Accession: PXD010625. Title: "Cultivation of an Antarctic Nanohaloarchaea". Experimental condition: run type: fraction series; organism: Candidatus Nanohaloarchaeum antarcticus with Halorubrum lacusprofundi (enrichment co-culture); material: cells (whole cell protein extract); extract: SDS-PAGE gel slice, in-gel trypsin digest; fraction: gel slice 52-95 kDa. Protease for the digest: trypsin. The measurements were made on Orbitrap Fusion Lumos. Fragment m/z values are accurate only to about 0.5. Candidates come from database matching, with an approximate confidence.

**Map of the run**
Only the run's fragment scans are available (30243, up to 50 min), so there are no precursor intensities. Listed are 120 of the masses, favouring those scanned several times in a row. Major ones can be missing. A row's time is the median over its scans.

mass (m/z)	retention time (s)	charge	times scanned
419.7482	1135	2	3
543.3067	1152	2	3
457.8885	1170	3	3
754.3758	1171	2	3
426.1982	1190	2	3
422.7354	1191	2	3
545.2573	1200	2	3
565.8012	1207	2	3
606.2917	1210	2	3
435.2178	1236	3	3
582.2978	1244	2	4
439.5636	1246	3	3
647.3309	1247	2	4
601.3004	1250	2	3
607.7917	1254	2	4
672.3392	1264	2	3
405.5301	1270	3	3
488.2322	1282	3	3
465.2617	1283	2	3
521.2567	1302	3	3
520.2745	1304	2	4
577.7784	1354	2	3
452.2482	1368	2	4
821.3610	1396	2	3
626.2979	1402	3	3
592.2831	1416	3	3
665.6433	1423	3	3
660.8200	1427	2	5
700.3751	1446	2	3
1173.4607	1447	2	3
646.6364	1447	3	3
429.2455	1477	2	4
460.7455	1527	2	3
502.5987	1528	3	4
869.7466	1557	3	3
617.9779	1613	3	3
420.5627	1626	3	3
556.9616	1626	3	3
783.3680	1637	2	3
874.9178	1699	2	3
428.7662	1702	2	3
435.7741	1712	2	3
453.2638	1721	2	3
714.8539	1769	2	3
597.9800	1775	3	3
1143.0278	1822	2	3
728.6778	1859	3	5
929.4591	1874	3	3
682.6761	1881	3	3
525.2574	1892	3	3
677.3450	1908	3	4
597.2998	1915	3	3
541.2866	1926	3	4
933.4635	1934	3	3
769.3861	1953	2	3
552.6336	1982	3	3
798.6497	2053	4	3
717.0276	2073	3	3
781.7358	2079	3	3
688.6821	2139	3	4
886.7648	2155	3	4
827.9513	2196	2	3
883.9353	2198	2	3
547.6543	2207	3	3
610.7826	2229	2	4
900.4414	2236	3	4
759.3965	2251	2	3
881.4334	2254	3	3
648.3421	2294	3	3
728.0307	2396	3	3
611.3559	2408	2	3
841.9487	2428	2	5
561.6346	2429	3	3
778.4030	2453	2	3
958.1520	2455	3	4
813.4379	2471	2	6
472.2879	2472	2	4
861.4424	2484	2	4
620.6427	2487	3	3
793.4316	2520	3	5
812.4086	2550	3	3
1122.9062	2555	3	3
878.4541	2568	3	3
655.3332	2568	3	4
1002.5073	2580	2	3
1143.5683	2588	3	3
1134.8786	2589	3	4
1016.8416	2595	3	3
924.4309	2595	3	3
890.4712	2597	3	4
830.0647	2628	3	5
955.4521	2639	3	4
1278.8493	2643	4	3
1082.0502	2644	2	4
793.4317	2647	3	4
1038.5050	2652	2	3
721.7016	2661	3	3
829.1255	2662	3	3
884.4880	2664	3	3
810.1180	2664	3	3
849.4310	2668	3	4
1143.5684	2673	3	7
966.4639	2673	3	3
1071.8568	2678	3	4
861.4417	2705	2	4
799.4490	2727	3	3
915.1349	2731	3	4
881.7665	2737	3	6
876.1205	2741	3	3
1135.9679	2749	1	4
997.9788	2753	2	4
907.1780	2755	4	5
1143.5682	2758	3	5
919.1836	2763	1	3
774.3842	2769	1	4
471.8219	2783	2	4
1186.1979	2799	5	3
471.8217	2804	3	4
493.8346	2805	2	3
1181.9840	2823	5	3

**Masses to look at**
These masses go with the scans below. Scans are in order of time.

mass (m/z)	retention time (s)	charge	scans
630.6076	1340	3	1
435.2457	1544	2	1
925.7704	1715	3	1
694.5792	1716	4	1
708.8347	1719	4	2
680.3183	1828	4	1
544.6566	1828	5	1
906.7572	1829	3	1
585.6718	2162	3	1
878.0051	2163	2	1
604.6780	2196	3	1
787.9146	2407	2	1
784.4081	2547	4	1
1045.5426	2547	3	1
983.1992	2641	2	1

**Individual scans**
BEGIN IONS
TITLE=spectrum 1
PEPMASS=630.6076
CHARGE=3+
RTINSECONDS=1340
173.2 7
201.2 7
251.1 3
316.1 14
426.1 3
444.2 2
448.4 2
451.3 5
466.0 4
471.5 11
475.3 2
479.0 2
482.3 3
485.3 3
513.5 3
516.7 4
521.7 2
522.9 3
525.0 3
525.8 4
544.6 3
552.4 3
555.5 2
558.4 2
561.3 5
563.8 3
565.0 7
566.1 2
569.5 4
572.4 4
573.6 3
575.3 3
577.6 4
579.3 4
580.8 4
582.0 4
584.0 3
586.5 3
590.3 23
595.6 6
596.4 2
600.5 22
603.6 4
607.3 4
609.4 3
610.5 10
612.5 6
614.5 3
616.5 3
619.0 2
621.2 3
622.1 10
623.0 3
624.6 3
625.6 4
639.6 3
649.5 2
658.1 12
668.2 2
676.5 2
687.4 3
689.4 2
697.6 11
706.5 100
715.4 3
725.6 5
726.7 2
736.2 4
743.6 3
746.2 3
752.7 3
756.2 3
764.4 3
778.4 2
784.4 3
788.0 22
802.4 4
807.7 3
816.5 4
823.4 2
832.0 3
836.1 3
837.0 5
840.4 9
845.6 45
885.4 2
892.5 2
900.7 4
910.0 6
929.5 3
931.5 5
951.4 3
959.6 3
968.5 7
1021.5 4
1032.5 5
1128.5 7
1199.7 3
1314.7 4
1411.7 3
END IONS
Identified fragments: {"y4": 482.3, "y5": 610.5, "y7": 840.4, "y8": 968.5, "y9": 1128.5, "y10²⁺": 600.5, "y11²⁺": 658.1, "y12": 1411.7, "y12²⁺": 706.5, "y12³⁺": 471.5, "y13²⁺": 788.0, "y14²⁺": 845.6, "y15²⁺": 910.0, "b2": 201.2, "b3": 316.1, "y12-H2O²⁺": 697.6, "a2": 173.2}
Proposed peptide: AEDYPDAC[Carbamidomethyl]KDDQGHLR
How sure: 99%

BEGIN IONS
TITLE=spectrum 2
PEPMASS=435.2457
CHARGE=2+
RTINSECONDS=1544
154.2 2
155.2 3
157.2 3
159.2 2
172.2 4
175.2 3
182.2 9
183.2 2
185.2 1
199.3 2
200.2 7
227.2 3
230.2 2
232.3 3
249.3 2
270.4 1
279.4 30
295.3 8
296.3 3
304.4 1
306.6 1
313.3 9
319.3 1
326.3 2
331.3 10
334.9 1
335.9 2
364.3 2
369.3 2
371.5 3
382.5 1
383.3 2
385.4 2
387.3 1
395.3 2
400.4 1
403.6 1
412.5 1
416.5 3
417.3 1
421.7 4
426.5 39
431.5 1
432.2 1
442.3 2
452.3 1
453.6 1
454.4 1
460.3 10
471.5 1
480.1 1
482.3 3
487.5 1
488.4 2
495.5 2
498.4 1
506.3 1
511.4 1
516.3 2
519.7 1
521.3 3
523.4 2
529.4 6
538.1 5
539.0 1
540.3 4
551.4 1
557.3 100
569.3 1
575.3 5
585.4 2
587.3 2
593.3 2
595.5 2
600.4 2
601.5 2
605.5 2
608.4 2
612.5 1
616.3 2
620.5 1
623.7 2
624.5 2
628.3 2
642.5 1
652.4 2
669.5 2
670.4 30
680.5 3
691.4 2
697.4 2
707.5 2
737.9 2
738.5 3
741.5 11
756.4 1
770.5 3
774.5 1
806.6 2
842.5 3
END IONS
Identified fragments: {"y1": 175.2, "y2": 232.3, "y3": 331.3, "y4": 460.3, "y5": 557.3, "y5²⁺": 279.4, "y6": 670.4, "y7": 741.5, "b2": 200.2, "b3": 313.3, "y1-H2O": 157.2, "y5-NH3": 540.3, "b2-H2O": 182.2, "b3-H2O": 295.3, "b5-H2O": 521.3, "a2": 172.2, "precursor-H2O²⁺": 426.5}
Proposed peptide: QALPEVGR
How sure: 99%

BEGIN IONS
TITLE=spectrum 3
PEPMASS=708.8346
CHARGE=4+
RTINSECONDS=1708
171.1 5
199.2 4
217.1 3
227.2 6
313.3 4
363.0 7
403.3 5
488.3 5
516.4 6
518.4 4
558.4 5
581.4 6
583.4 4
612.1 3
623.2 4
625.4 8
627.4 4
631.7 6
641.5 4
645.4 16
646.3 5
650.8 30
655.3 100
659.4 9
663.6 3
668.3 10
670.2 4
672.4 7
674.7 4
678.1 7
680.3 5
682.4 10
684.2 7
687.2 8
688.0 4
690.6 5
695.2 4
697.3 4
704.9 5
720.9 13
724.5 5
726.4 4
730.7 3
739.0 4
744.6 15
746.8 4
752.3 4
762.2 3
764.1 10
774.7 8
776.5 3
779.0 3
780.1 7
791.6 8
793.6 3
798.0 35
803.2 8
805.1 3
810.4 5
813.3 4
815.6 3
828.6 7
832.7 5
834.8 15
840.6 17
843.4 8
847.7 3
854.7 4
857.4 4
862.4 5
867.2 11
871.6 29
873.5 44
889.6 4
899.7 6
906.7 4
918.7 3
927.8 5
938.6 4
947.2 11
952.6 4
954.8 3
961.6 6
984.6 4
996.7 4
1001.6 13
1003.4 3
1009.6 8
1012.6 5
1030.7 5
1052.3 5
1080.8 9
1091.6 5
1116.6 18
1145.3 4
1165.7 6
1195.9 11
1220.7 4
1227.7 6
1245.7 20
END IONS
Identified fragments: {"y4": 488.3, "y5": 625.4, "y6": 724.5, "y9": 1009.6, "y11": 1165.7, "y16²⁺": 871.6, "y18²⁺": 1001.6, "y18³⁺": 668.3, "y20²⁺": 1080.8, "y20³⁺": 720.9, "y21³⁺": 764.1, "y22²⁺": 1195.9, "y23³⁺": 840.6, "b2": 217.1, "b6-H2O": 655.3, "b8-H2O": 813.3, "a6": 645.4, "y19³⁺ or b12²⁺": 687.2, "b15²⁺ or y23-H2O³⁺": 834.8}
Proposed peptide: TDPETETGFIH[Carbamidomethyl]STGHGVGLDVHESPR
How sure: 30%
Other candidates: TDPETETGFIHSTGH[Carbamidomethyl]GVGLDVHESPR, probability 25%; TDPE[Carbamidomethyl]TETGFIHSTGHGVGLDVHESPR, probability 5%; none of these, probability 40%
Localization is not certain.

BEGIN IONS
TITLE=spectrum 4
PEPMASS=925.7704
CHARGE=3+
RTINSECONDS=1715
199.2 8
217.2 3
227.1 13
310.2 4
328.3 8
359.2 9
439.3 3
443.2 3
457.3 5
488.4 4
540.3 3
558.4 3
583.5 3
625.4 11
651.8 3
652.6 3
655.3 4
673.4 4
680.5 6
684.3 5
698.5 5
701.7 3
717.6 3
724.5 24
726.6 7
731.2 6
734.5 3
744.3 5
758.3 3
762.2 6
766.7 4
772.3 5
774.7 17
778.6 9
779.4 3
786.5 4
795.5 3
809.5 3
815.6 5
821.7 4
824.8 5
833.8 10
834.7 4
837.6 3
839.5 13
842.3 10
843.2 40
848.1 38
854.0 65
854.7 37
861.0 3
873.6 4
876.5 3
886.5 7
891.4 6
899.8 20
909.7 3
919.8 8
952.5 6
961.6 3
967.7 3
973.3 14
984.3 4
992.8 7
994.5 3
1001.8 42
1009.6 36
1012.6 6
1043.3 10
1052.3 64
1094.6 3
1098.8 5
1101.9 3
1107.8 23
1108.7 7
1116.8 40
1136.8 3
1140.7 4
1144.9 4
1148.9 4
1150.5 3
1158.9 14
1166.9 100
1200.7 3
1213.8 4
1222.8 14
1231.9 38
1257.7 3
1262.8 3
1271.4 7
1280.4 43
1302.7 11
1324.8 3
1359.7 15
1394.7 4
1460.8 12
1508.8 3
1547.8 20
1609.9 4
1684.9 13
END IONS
Identified fragments: {"y3": 359.2, "y4": 488.4, "y5": 625.4, "y6": 724.5, "y7": 839.5, "y8": 952.5, "y9": 1009.6, "y12": 1302.7, "y13": 1359.7, "y13²⁺": 680.5, "y14": 1460.8, "y15": 1547.8, "y15²⁺": 774.7, "y16": 1684.9, "y16²⁺": 843.2, "y17²⁺": 899.8, "y18²⁺": 973.3, "y19²⁺": 1001.8, "y20²⁺": 1052.3, "y21²⁺": 1116.8, "y22²⁺": 1166.9, "y22³⁺": 778.6, "y23²⁺": 1231.9, "y24²⁺": 1280.4, "y24³⁺": 854.0, "b2": 217.2, "b4": 443.2, "b6": 673.4, "y20-H2O²⁺": 1043.3, "y21-H2O²⁺": 1107.8, "y23-H2O²⁺": 1222.8, "b2-H2O": 199.2, "b6-H2O": 655.3, "precursor-H2O³⁺": 919.8}
Proposed peptide: TDPETETGFIHSTGHGVGLDVHESPR
How sure: 99%

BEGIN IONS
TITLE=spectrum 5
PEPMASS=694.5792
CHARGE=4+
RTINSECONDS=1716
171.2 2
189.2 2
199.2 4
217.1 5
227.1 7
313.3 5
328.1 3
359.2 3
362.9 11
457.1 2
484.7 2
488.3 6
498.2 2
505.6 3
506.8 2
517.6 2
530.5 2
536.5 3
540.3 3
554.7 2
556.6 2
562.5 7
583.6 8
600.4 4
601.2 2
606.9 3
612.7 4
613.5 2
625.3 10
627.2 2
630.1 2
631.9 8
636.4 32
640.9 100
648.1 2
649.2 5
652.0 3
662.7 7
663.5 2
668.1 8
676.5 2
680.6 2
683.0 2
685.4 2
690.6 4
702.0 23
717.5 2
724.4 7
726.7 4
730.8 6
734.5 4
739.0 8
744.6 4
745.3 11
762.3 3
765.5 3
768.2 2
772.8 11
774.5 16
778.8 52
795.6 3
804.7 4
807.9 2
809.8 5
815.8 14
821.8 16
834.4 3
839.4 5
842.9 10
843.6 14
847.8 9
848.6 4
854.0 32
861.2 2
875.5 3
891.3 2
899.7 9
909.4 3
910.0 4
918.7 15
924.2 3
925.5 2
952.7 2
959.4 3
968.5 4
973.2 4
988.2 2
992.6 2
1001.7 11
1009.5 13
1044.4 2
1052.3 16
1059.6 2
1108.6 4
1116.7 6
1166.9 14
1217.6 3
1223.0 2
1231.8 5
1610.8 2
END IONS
Same neutral mass as scan 4, in a different charge state and at about the same time. Shared peaks include that scan's y18²⁺, y19²⁺, y20²⁺, y21²⁺, y22²⁺, y22³⁺, y23²⁺ and y24³⁺.
Identified fragments: {"y3": 359.2, "y4": 488.3, "y5": 625.3, "y5²⁺": 313.3, "y6": 724.4, "y6²⁺": 362.9, "y7": 839.4, "y8": 952.7, "y9": 1009.5, "y10": 1108.6, "y11²⁺": 583.6, "y12²⁺": 652.0, "y13²⁺": 680.6, "y14²⁺": 730.8, "y15²⁺": 774.5, "y16²⁺": 842.9, "y17²⁺": 899.7, "y18²⁺": 973.2, "y19²⁺": 1001.7, "y19³⁺": 668.1, "y20²⁺": 1052.3, "y20³⁺": 702.0, "y21²⁺": 1116.7, "y22²⁺": 1166.9, "y22³⁺": 778.8, "y23²⁺": 1231.8, "y23³⁺": 821.8, "y24³⁺": 854.0, "b2": 217.1, "b15": 1610.8, "a2": 189.2, "y22-H2O³⁺ or y22-NH3³⁺": 772.8}
Proposed peptide: TDPETETGFIHSTGHGVGLDVHESPR
How sure: 99%

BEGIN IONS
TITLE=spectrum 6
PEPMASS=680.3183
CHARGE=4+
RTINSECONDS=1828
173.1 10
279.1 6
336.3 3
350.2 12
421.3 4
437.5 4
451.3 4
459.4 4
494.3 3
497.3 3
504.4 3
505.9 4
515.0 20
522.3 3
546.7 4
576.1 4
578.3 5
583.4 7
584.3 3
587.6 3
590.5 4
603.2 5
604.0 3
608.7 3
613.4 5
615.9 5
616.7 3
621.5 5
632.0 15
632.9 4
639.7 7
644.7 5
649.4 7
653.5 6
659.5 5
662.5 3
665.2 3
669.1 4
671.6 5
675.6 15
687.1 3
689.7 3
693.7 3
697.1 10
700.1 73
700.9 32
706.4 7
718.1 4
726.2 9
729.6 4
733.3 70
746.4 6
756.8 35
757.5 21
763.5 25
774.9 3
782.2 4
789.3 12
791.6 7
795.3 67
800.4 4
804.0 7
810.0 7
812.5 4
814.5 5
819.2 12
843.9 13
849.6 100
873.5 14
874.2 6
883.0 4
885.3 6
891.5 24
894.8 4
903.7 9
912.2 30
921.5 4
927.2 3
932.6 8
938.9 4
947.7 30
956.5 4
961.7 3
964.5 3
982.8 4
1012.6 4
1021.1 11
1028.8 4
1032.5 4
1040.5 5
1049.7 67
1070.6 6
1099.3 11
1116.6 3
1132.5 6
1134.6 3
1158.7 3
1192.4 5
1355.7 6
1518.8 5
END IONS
Identified fragments: {"y6": 578.3, "y7": 649.4, "y8": 706.4, "y9": 763.5, "y10": 891.5, "y11²⁺": 515.0, "y14²⁺": 726.2, "y15²⁺": 819.2, "y17²⁺": 912.2, "y18²⁺": 947.7, "y18³⁺": 632.0, "y19²⁺": 1021.1, "y20²⁺": 1049.7, "y20³⁺": 700.1, "y21²⁺": 1099.3, "y21³⁺": 733.3, "y22²⁺": 1134.6, "y22³⁺": 756.8, "y23³⁺": 795.3, "y24³⁺": 849.6, "b2": 173.1, "b3": 336.3, "b4": 451.3, "b5": 522.3, "b6": 621.5, "b22³⁺": 757.5, "y23-H2O³⁺": 789.3, "y10-H2O or y25³⁺": 873.5}
Proposed peptide: TAYDAVGFAGEWREHHQGGAAGFAGR
How sure: 99%

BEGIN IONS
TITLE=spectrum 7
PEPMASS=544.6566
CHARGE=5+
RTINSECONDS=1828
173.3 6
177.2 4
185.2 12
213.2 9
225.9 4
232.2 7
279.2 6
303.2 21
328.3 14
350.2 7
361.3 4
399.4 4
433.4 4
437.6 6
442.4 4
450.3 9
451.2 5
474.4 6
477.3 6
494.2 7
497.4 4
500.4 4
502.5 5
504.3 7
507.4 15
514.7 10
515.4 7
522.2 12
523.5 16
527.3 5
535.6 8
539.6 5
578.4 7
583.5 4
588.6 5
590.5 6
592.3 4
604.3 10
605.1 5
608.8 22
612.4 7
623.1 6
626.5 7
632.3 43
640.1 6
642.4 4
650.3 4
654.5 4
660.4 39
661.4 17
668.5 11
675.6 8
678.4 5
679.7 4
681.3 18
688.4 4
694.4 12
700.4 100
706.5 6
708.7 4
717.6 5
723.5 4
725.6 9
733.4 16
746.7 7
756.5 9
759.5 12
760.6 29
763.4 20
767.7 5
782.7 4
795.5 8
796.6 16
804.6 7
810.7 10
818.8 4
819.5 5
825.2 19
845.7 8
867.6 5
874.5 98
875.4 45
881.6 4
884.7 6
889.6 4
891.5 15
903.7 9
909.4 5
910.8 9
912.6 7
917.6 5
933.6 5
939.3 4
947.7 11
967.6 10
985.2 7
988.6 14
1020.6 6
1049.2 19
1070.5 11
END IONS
Identified fragments: {"y2": 232.2, "y3": 303.2, "y4": 450.3, "y5": 507.4, "y6": 578.4, "y8": 706.5, "y9": 763.4, "y10": 891.5, "y18²⁺": 947.7, "y19³⁺": 681.3, "y20³⁺": 700.4, "y21³⁺": 733.4, "b2": 173.3, "b5": 522.2, "b7": 678.4, "b5-H2O": 504.3, "b7-H2O": 660.4, "y18³⁺ or y7-NH3": 632.3, "y10-NH3 or y16-H2O²⁺": 874.5, "b7-H2O isotope": 661.4}
Proposed peptide: TAYDAVGFAGEWREHHQGGAAGFAGR picked at isotope +1
How sure: 99%

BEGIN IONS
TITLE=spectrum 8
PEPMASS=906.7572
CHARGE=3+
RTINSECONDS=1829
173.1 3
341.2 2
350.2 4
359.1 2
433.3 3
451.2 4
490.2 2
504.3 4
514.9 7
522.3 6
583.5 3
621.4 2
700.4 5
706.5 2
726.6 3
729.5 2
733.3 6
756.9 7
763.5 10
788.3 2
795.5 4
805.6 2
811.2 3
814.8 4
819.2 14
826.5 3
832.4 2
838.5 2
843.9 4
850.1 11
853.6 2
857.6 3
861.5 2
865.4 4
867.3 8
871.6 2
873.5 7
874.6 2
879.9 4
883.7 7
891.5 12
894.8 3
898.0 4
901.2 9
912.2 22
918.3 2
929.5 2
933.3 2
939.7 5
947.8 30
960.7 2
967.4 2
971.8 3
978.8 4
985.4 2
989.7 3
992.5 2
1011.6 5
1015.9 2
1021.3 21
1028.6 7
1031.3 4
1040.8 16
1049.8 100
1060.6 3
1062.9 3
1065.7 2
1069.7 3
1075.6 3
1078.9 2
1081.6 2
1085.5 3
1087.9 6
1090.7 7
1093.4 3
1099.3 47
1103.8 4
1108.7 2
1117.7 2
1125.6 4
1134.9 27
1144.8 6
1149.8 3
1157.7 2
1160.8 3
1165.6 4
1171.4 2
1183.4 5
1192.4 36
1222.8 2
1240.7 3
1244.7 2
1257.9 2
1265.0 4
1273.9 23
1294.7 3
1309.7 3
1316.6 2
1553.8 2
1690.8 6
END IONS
Same neutral mass as scan 6, at another charge and at about the same time. Shared peaks include that scan's y10, y15²⁺, y17²⁺, y18²⁺, y19²⁺, y20²⁺, y21²⁺ and y22²⁺.
Identified fragments: {"y8": 706.5, "y9": 763.5, "y10": 891.5, "y11": 1028.6, "y12": 1165.6, "y13": 1294.7, "y15²⁺": 819.2, "y16²⁺": 883.7, "y17²⁺": 912.2, "y18²⁺": 947.8, "y19²⁺": 1021.3, "y20²⁺": 1049.8, "y21²⁺": 1099.3, "y22²⁺": 1134.9, "y23²⁺": 1192.4, "y24²⁺": 1273.9, "b2": 173.1, "b4": 451.2, "b5": 522.3, "b6": 621.4, "b14": 1553.8, "b15": 1690.8, "y20-H2O²⁺": 1040.8, "y25-H2O³⁺": 867.3, "b5-H2O": 504.3, "precursor-H2O³⁺": 901.2}
Proposed peptide: TAYDAVGFAGEWREHHQGGAAGFAGR
How sure: 99%

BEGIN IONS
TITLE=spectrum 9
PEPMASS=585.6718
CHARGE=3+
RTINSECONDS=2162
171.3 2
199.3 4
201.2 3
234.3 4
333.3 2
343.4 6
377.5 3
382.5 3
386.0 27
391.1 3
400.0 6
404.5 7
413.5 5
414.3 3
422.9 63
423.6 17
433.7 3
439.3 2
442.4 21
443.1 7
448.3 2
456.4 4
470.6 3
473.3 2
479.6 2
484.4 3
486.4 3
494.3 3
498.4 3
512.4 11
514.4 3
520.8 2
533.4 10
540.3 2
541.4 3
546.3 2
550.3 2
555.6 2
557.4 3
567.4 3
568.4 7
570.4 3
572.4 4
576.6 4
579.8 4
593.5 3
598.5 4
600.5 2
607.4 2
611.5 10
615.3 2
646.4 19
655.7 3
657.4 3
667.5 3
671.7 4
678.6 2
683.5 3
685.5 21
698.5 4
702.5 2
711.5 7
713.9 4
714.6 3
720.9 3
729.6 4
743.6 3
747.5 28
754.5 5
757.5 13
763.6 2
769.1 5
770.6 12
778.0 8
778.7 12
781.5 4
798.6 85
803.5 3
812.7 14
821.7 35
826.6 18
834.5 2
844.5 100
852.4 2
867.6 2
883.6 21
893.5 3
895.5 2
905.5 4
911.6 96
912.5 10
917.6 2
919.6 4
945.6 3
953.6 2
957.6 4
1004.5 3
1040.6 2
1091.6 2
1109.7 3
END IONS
Identified fragments: {"y2": 234.3, "y3": 333.3, "y5": 533.4, "y6": 646.4, "y7": 747.5, "y8": 844.5, "y8²⁺": 422.9, "y9": 957.6, "y11²⁺": 593.5, "y15²⁺": 821.7, "b2": 201.2, "b5": 570.4, "b6": 685.5, "b7": 798.6, "b8": 911.6, "b8²⁺": 456.4, "b10": 1109.7, "y8-H2O": 826.6, "y15-H2O²⁺": 812.7, "b7-NH3": 781.5, "a7": 770.6, "b8 isotope": 912.5}
Proposed peptide: ISNVRDLLPTLEAVSK
How sure: 99%

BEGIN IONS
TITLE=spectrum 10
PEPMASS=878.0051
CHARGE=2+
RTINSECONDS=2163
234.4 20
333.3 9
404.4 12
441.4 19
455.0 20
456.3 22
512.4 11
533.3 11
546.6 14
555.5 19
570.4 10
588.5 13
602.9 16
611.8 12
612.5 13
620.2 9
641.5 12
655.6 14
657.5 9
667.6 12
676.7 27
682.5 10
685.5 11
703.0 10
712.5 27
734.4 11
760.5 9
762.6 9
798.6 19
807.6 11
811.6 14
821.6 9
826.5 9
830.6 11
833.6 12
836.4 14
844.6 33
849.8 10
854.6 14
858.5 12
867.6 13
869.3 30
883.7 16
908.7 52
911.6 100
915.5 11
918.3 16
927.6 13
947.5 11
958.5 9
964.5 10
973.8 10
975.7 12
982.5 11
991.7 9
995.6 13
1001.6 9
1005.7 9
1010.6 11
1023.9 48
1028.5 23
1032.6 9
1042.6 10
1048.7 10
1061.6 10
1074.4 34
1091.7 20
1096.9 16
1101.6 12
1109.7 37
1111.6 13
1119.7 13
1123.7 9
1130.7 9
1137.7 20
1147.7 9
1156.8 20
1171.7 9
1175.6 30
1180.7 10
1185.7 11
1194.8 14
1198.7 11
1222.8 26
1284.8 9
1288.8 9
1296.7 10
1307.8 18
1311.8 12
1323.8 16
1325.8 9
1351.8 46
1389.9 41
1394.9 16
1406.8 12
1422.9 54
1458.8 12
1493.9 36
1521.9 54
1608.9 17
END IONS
Same neutral mass as scan 9, in a different charge state and at about the same time. Shared peaks include that scan's b7, b8, b10, y2, y3, y5, y8 and y15²⁺.
Identified fragments: {"y2": 234.4, "y3": 333.3, "y4": 404.4, "y5": 533.3, "y8": 844.6, "y11": 1185.7, "y15²⁺": 821.6, "b5": 570.4, "b6": 685.5, "b7": 798.6, "b8": 911.6, "b10": 1109.7, "b11": 1222.8, "b12": 1351.8, "b13": 1422.9, "b14": 1521.9, "b15": 1608.9, "b10-H2O": 1091.7, "a6": 657.5, "a14": 1493.9, "precursor-H2O²⁺": 869.3}
Proposed peptide: ISNVRDLLPTLEAVSK
How sure: 99%

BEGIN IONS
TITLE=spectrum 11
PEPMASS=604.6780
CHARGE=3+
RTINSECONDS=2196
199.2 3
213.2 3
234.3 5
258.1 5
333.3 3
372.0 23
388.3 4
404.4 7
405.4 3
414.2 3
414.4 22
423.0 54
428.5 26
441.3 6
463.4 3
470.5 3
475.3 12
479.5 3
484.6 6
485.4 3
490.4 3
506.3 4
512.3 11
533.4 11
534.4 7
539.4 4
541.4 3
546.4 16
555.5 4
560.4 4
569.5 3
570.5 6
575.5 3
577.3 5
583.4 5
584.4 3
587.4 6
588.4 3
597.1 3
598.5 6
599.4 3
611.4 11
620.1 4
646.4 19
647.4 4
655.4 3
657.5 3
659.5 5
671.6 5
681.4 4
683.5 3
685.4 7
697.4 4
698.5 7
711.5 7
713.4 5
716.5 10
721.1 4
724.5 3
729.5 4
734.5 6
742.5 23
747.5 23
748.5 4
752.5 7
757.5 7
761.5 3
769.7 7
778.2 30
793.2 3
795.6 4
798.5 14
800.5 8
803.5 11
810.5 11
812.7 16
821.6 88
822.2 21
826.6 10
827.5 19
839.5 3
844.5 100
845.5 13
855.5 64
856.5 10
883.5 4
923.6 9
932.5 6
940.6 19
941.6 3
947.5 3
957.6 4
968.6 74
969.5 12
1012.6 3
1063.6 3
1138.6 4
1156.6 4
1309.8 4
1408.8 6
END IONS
Against scan 10, this peptide measures about 57.02 Da heavier. Shared peaks include that scan's y2, y3, y4, y5, y8 and y15²⁺. Shifted by that mass: scan 10's b6 to 742.5, b7 to 855.5, b8 to 968.6, b12 to 1408.8.
Identified fragments: {"y2": 234.3, "y3": 333.3, "y4": 404.4, "y5": 533.4, "y6": 646.4, "y7": 747.5, "y8": 844.5, "y8²⁺": 423.0, "y9": 957.6, "y9²⁺": 479.5, "y12²⁺": 671.6, "y13²⁺": 721.1, "y14²⁺": 778.2, "y15²⁺": 821.6, "b2": 258.1, "b6": 742.5, "b6²⁺": 372.0, "b7": 855.5, "b7²⁺": 428.5, "b8": 968.6, "b12": 1408.8, "y7-H2O": 729.5, "y15-H2O²⁺": 812.7, "a7 or y8-NH3": 827.5, "y9-NH3 or a8": 940.6, "y6 isotope": 647.4, "y7 isotope": 748.5, "y8 isotope": 845.5, "b7 isotope": 856.5, "b8 isotope": 969.5}
Proposed peptide: [Carbamidomethyl]-ISNVRDLLPTLEAVSK
How sure: 90%

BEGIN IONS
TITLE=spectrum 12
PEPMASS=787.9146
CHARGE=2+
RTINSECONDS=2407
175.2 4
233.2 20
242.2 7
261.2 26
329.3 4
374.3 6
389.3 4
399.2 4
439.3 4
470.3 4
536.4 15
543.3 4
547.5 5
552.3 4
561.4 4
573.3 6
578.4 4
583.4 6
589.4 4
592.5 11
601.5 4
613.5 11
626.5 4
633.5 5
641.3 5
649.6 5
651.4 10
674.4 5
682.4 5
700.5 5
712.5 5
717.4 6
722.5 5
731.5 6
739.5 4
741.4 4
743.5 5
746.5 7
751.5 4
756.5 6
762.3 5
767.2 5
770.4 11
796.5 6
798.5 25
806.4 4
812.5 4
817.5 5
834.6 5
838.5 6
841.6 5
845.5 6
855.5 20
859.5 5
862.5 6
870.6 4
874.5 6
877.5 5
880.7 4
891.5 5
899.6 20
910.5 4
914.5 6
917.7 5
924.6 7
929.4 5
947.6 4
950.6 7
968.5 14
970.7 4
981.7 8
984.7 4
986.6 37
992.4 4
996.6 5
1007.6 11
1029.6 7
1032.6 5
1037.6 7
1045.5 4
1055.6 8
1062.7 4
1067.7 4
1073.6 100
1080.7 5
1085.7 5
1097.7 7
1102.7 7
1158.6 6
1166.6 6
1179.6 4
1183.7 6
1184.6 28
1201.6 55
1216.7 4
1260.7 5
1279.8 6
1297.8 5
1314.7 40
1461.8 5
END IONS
Identified fragments: {"y1": 175.2, "y4": 536.4, "y5": 651.4, "y6": 798.5, "y7": 899.6, "y8": 986.6, "y9": 1073.6, "y10": 1201.6, "y11": 1314.7, "y12": 1461.8, "b2": 261.2, "b3": 374.3, "b5": 589.4, "b8": 924.6, "y8-H2O": 968.5, "y9-H2O": 1055.6, "y10-H2O": 1183.7, "y10-NH3": 1184.6, "y10-H2O²⁺": 592.5, "y11-NH3": 1297.8, "a2": 233.2, "a5": 561.4}
Proposed peptide: LFLQSSTFDTFLR
How sure: 99%

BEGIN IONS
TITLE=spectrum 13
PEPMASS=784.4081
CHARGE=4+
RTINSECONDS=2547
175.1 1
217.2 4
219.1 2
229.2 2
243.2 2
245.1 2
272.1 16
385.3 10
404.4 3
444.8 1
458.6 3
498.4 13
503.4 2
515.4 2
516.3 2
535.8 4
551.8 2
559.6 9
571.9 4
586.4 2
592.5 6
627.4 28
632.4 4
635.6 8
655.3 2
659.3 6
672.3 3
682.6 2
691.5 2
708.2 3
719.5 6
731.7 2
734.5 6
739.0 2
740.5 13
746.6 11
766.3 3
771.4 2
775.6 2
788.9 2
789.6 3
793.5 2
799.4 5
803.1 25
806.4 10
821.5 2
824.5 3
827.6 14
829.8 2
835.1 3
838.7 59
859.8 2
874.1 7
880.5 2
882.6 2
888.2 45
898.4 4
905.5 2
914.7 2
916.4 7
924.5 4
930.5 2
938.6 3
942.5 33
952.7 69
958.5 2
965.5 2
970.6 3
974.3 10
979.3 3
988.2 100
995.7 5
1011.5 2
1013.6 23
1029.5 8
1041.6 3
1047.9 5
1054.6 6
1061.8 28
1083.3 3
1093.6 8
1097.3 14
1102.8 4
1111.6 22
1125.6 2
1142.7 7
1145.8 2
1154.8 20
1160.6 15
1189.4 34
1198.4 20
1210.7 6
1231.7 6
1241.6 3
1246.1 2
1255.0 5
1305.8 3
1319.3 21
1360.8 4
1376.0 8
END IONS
Identified fragments: {"y2": 272.1, "y4": 498.4, "y5": 627.4, "y6": 740.5, "y7": 827.6, "y8": 942.5, "y9": 1013.6, "y10": 1160.6, "y11": 1231.7, "y12": 1360.8, "b13²⁺": 746.6, "b14²⁺": 803.1, "b15²⁺": 838.7, "b15³⁺": 559.6, "b16²⁺": 888.2, "b17²⁺": 952.7, "b17³⁺": 635.6, "b18²⁺": 988.2, "b19²⁺": 1061.8, "b20²⁺": 1097.3, "b21²⁺": 1154.8, "b22²⁺": 1198.4, "b24²⁺": 1319.3, "y8-H2O": 924.5, "y9-H2O": 995.7, "y10-H2O": 1142.7, "b8-H2O": 916.4, "b22-H2O²⁺": 1189.4, "y3 or b3": 385.3, "y25²⁺ or b25²⁺": 1376.0}
Proposed peptide: LRDYADTVSGREQLAVEAFADSLELIPR
How sure: 99%

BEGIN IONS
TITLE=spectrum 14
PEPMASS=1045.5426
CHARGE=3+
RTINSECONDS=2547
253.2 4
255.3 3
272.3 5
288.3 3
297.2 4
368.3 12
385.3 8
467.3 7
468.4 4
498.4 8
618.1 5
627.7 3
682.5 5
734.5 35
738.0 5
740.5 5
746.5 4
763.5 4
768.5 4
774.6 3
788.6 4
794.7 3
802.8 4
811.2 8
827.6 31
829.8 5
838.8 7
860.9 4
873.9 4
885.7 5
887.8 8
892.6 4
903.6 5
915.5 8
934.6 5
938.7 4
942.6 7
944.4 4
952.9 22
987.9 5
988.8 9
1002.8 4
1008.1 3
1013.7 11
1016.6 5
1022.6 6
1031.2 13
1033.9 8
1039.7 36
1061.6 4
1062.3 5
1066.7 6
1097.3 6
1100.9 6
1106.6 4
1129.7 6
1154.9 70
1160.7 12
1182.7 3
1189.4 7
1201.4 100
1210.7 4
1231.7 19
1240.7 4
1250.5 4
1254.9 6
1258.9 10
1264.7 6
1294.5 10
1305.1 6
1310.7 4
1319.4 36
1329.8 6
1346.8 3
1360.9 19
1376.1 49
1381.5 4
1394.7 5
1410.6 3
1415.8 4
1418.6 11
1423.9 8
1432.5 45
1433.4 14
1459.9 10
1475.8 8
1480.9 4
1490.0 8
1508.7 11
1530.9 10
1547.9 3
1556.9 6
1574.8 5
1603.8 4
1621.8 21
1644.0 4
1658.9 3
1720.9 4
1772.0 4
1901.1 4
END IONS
The same neutral mass as scan 13, at another charge and at about the same time. The peaks in common include scan 13's y4, y6, y7, y8, y9, y10, y11 and y12.
Identified fragments: {"y2": 272.3, "y4": 498.4, "y6": 740.5, "y7": 827.6, "y8": 942.6, "y9": 1013.7, "y10": 1160.7, "y11": 1231.7, "y12": 1360.9, "y13": 1459.9, "y14": 1530.9, "y15": 1644.0, "y16": 1772.0, "y17": 1901.1, "y22²⁺": 1201.4, "y23²⁺": 1258.9, "y24²⁺": 1294.5, "b6": 734.5, "b8": 934.6, "b12²⁺": 682.5, "b13²⁺": 746.5, "b17²⁺": 952.9, "b20²⁺": 1097.3, "b21²⁺": 1154.9, "b23²⁺": 1254.9, "b24²⁺": 1319.4, "b26²⁺": 1432.5, "b27²⁺": 1480.9, "y2-NH3": 255.3, "b12-NH3": 1346.8, "b15-NH3": 1658.9, "b3-NH3 or y3-NH3": 368.3, "y3 or b3": 385.3, "y25²⁺ or b25²⁺": 1376.1, "precursor-H2O³⁺": 1039.7}
Proposed peptide: LRDYADTVSGREQLAVEAFADSLELIPR
How sure: 99%

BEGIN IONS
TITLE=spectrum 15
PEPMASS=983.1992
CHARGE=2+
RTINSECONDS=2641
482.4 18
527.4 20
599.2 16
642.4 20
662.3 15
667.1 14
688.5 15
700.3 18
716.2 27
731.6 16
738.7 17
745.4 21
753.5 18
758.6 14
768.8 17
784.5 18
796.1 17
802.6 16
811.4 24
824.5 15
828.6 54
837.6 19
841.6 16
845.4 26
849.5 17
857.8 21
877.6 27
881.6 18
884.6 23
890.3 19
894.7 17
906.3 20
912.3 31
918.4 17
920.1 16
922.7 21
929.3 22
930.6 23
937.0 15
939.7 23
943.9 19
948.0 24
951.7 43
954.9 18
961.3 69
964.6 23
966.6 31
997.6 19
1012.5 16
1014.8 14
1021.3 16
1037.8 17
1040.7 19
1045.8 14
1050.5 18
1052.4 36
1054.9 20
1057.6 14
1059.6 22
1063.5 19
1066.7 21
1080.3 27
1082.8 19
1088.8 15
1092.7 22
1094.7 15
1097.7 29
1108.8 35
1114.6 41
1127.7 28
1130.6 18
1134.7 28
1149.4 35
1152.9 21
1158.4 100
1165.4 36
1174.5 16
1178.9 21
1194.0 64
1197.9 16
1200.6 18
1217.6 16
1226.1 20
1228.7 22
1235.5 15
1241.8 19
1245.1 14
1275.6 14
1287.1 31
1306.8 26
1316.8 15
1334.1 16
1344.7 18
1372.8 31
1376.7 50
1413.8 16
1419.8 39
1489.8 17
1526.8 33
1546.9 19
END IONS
Identified fragments: no ion series assigned
Proposed peptide: unassigned

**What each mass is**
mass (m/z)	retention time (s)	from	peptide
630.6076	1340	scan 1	AEDYPDAC[Carbamidomethyl]KDDQGHLR
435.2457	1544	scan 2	QALPEVGR
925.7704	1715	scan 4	TDPETETGFIHSTGHGVGLDVHESPR
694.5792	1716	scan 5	TDPETETGFIHSTGHGVGLDVHESPR
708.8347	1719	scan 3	TDPETETGFIH[Carbamidomethyl]STGHGVGLDVHESPR (only a guess)
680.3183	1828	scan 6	TAYDAVGFAGEWREHHQGGAAGFAGR
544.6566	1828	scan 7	TAYDAVGFAGEWREHHQGGAAGFAGR picked at isotope +1
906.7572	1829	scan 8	TAYDAVGFAGEWREHHQGGAAGFAGR
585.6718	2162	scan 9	ISNVRDLLPTLEAVSK
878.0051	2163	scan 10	ISNVRDLLPTLEAVSK
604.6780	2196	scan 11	[Carbamidomethyl]-ISNVRDLLPTLEAVSK
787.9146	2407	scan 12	LFLQSSTFDTFLR
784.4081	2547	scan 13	LRDYADTVSGREQLAVEAFADSLELIPR
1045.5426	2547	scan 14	LRDYADTVSGREQLAVEAFADSLELIPR
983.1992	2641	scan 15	unknown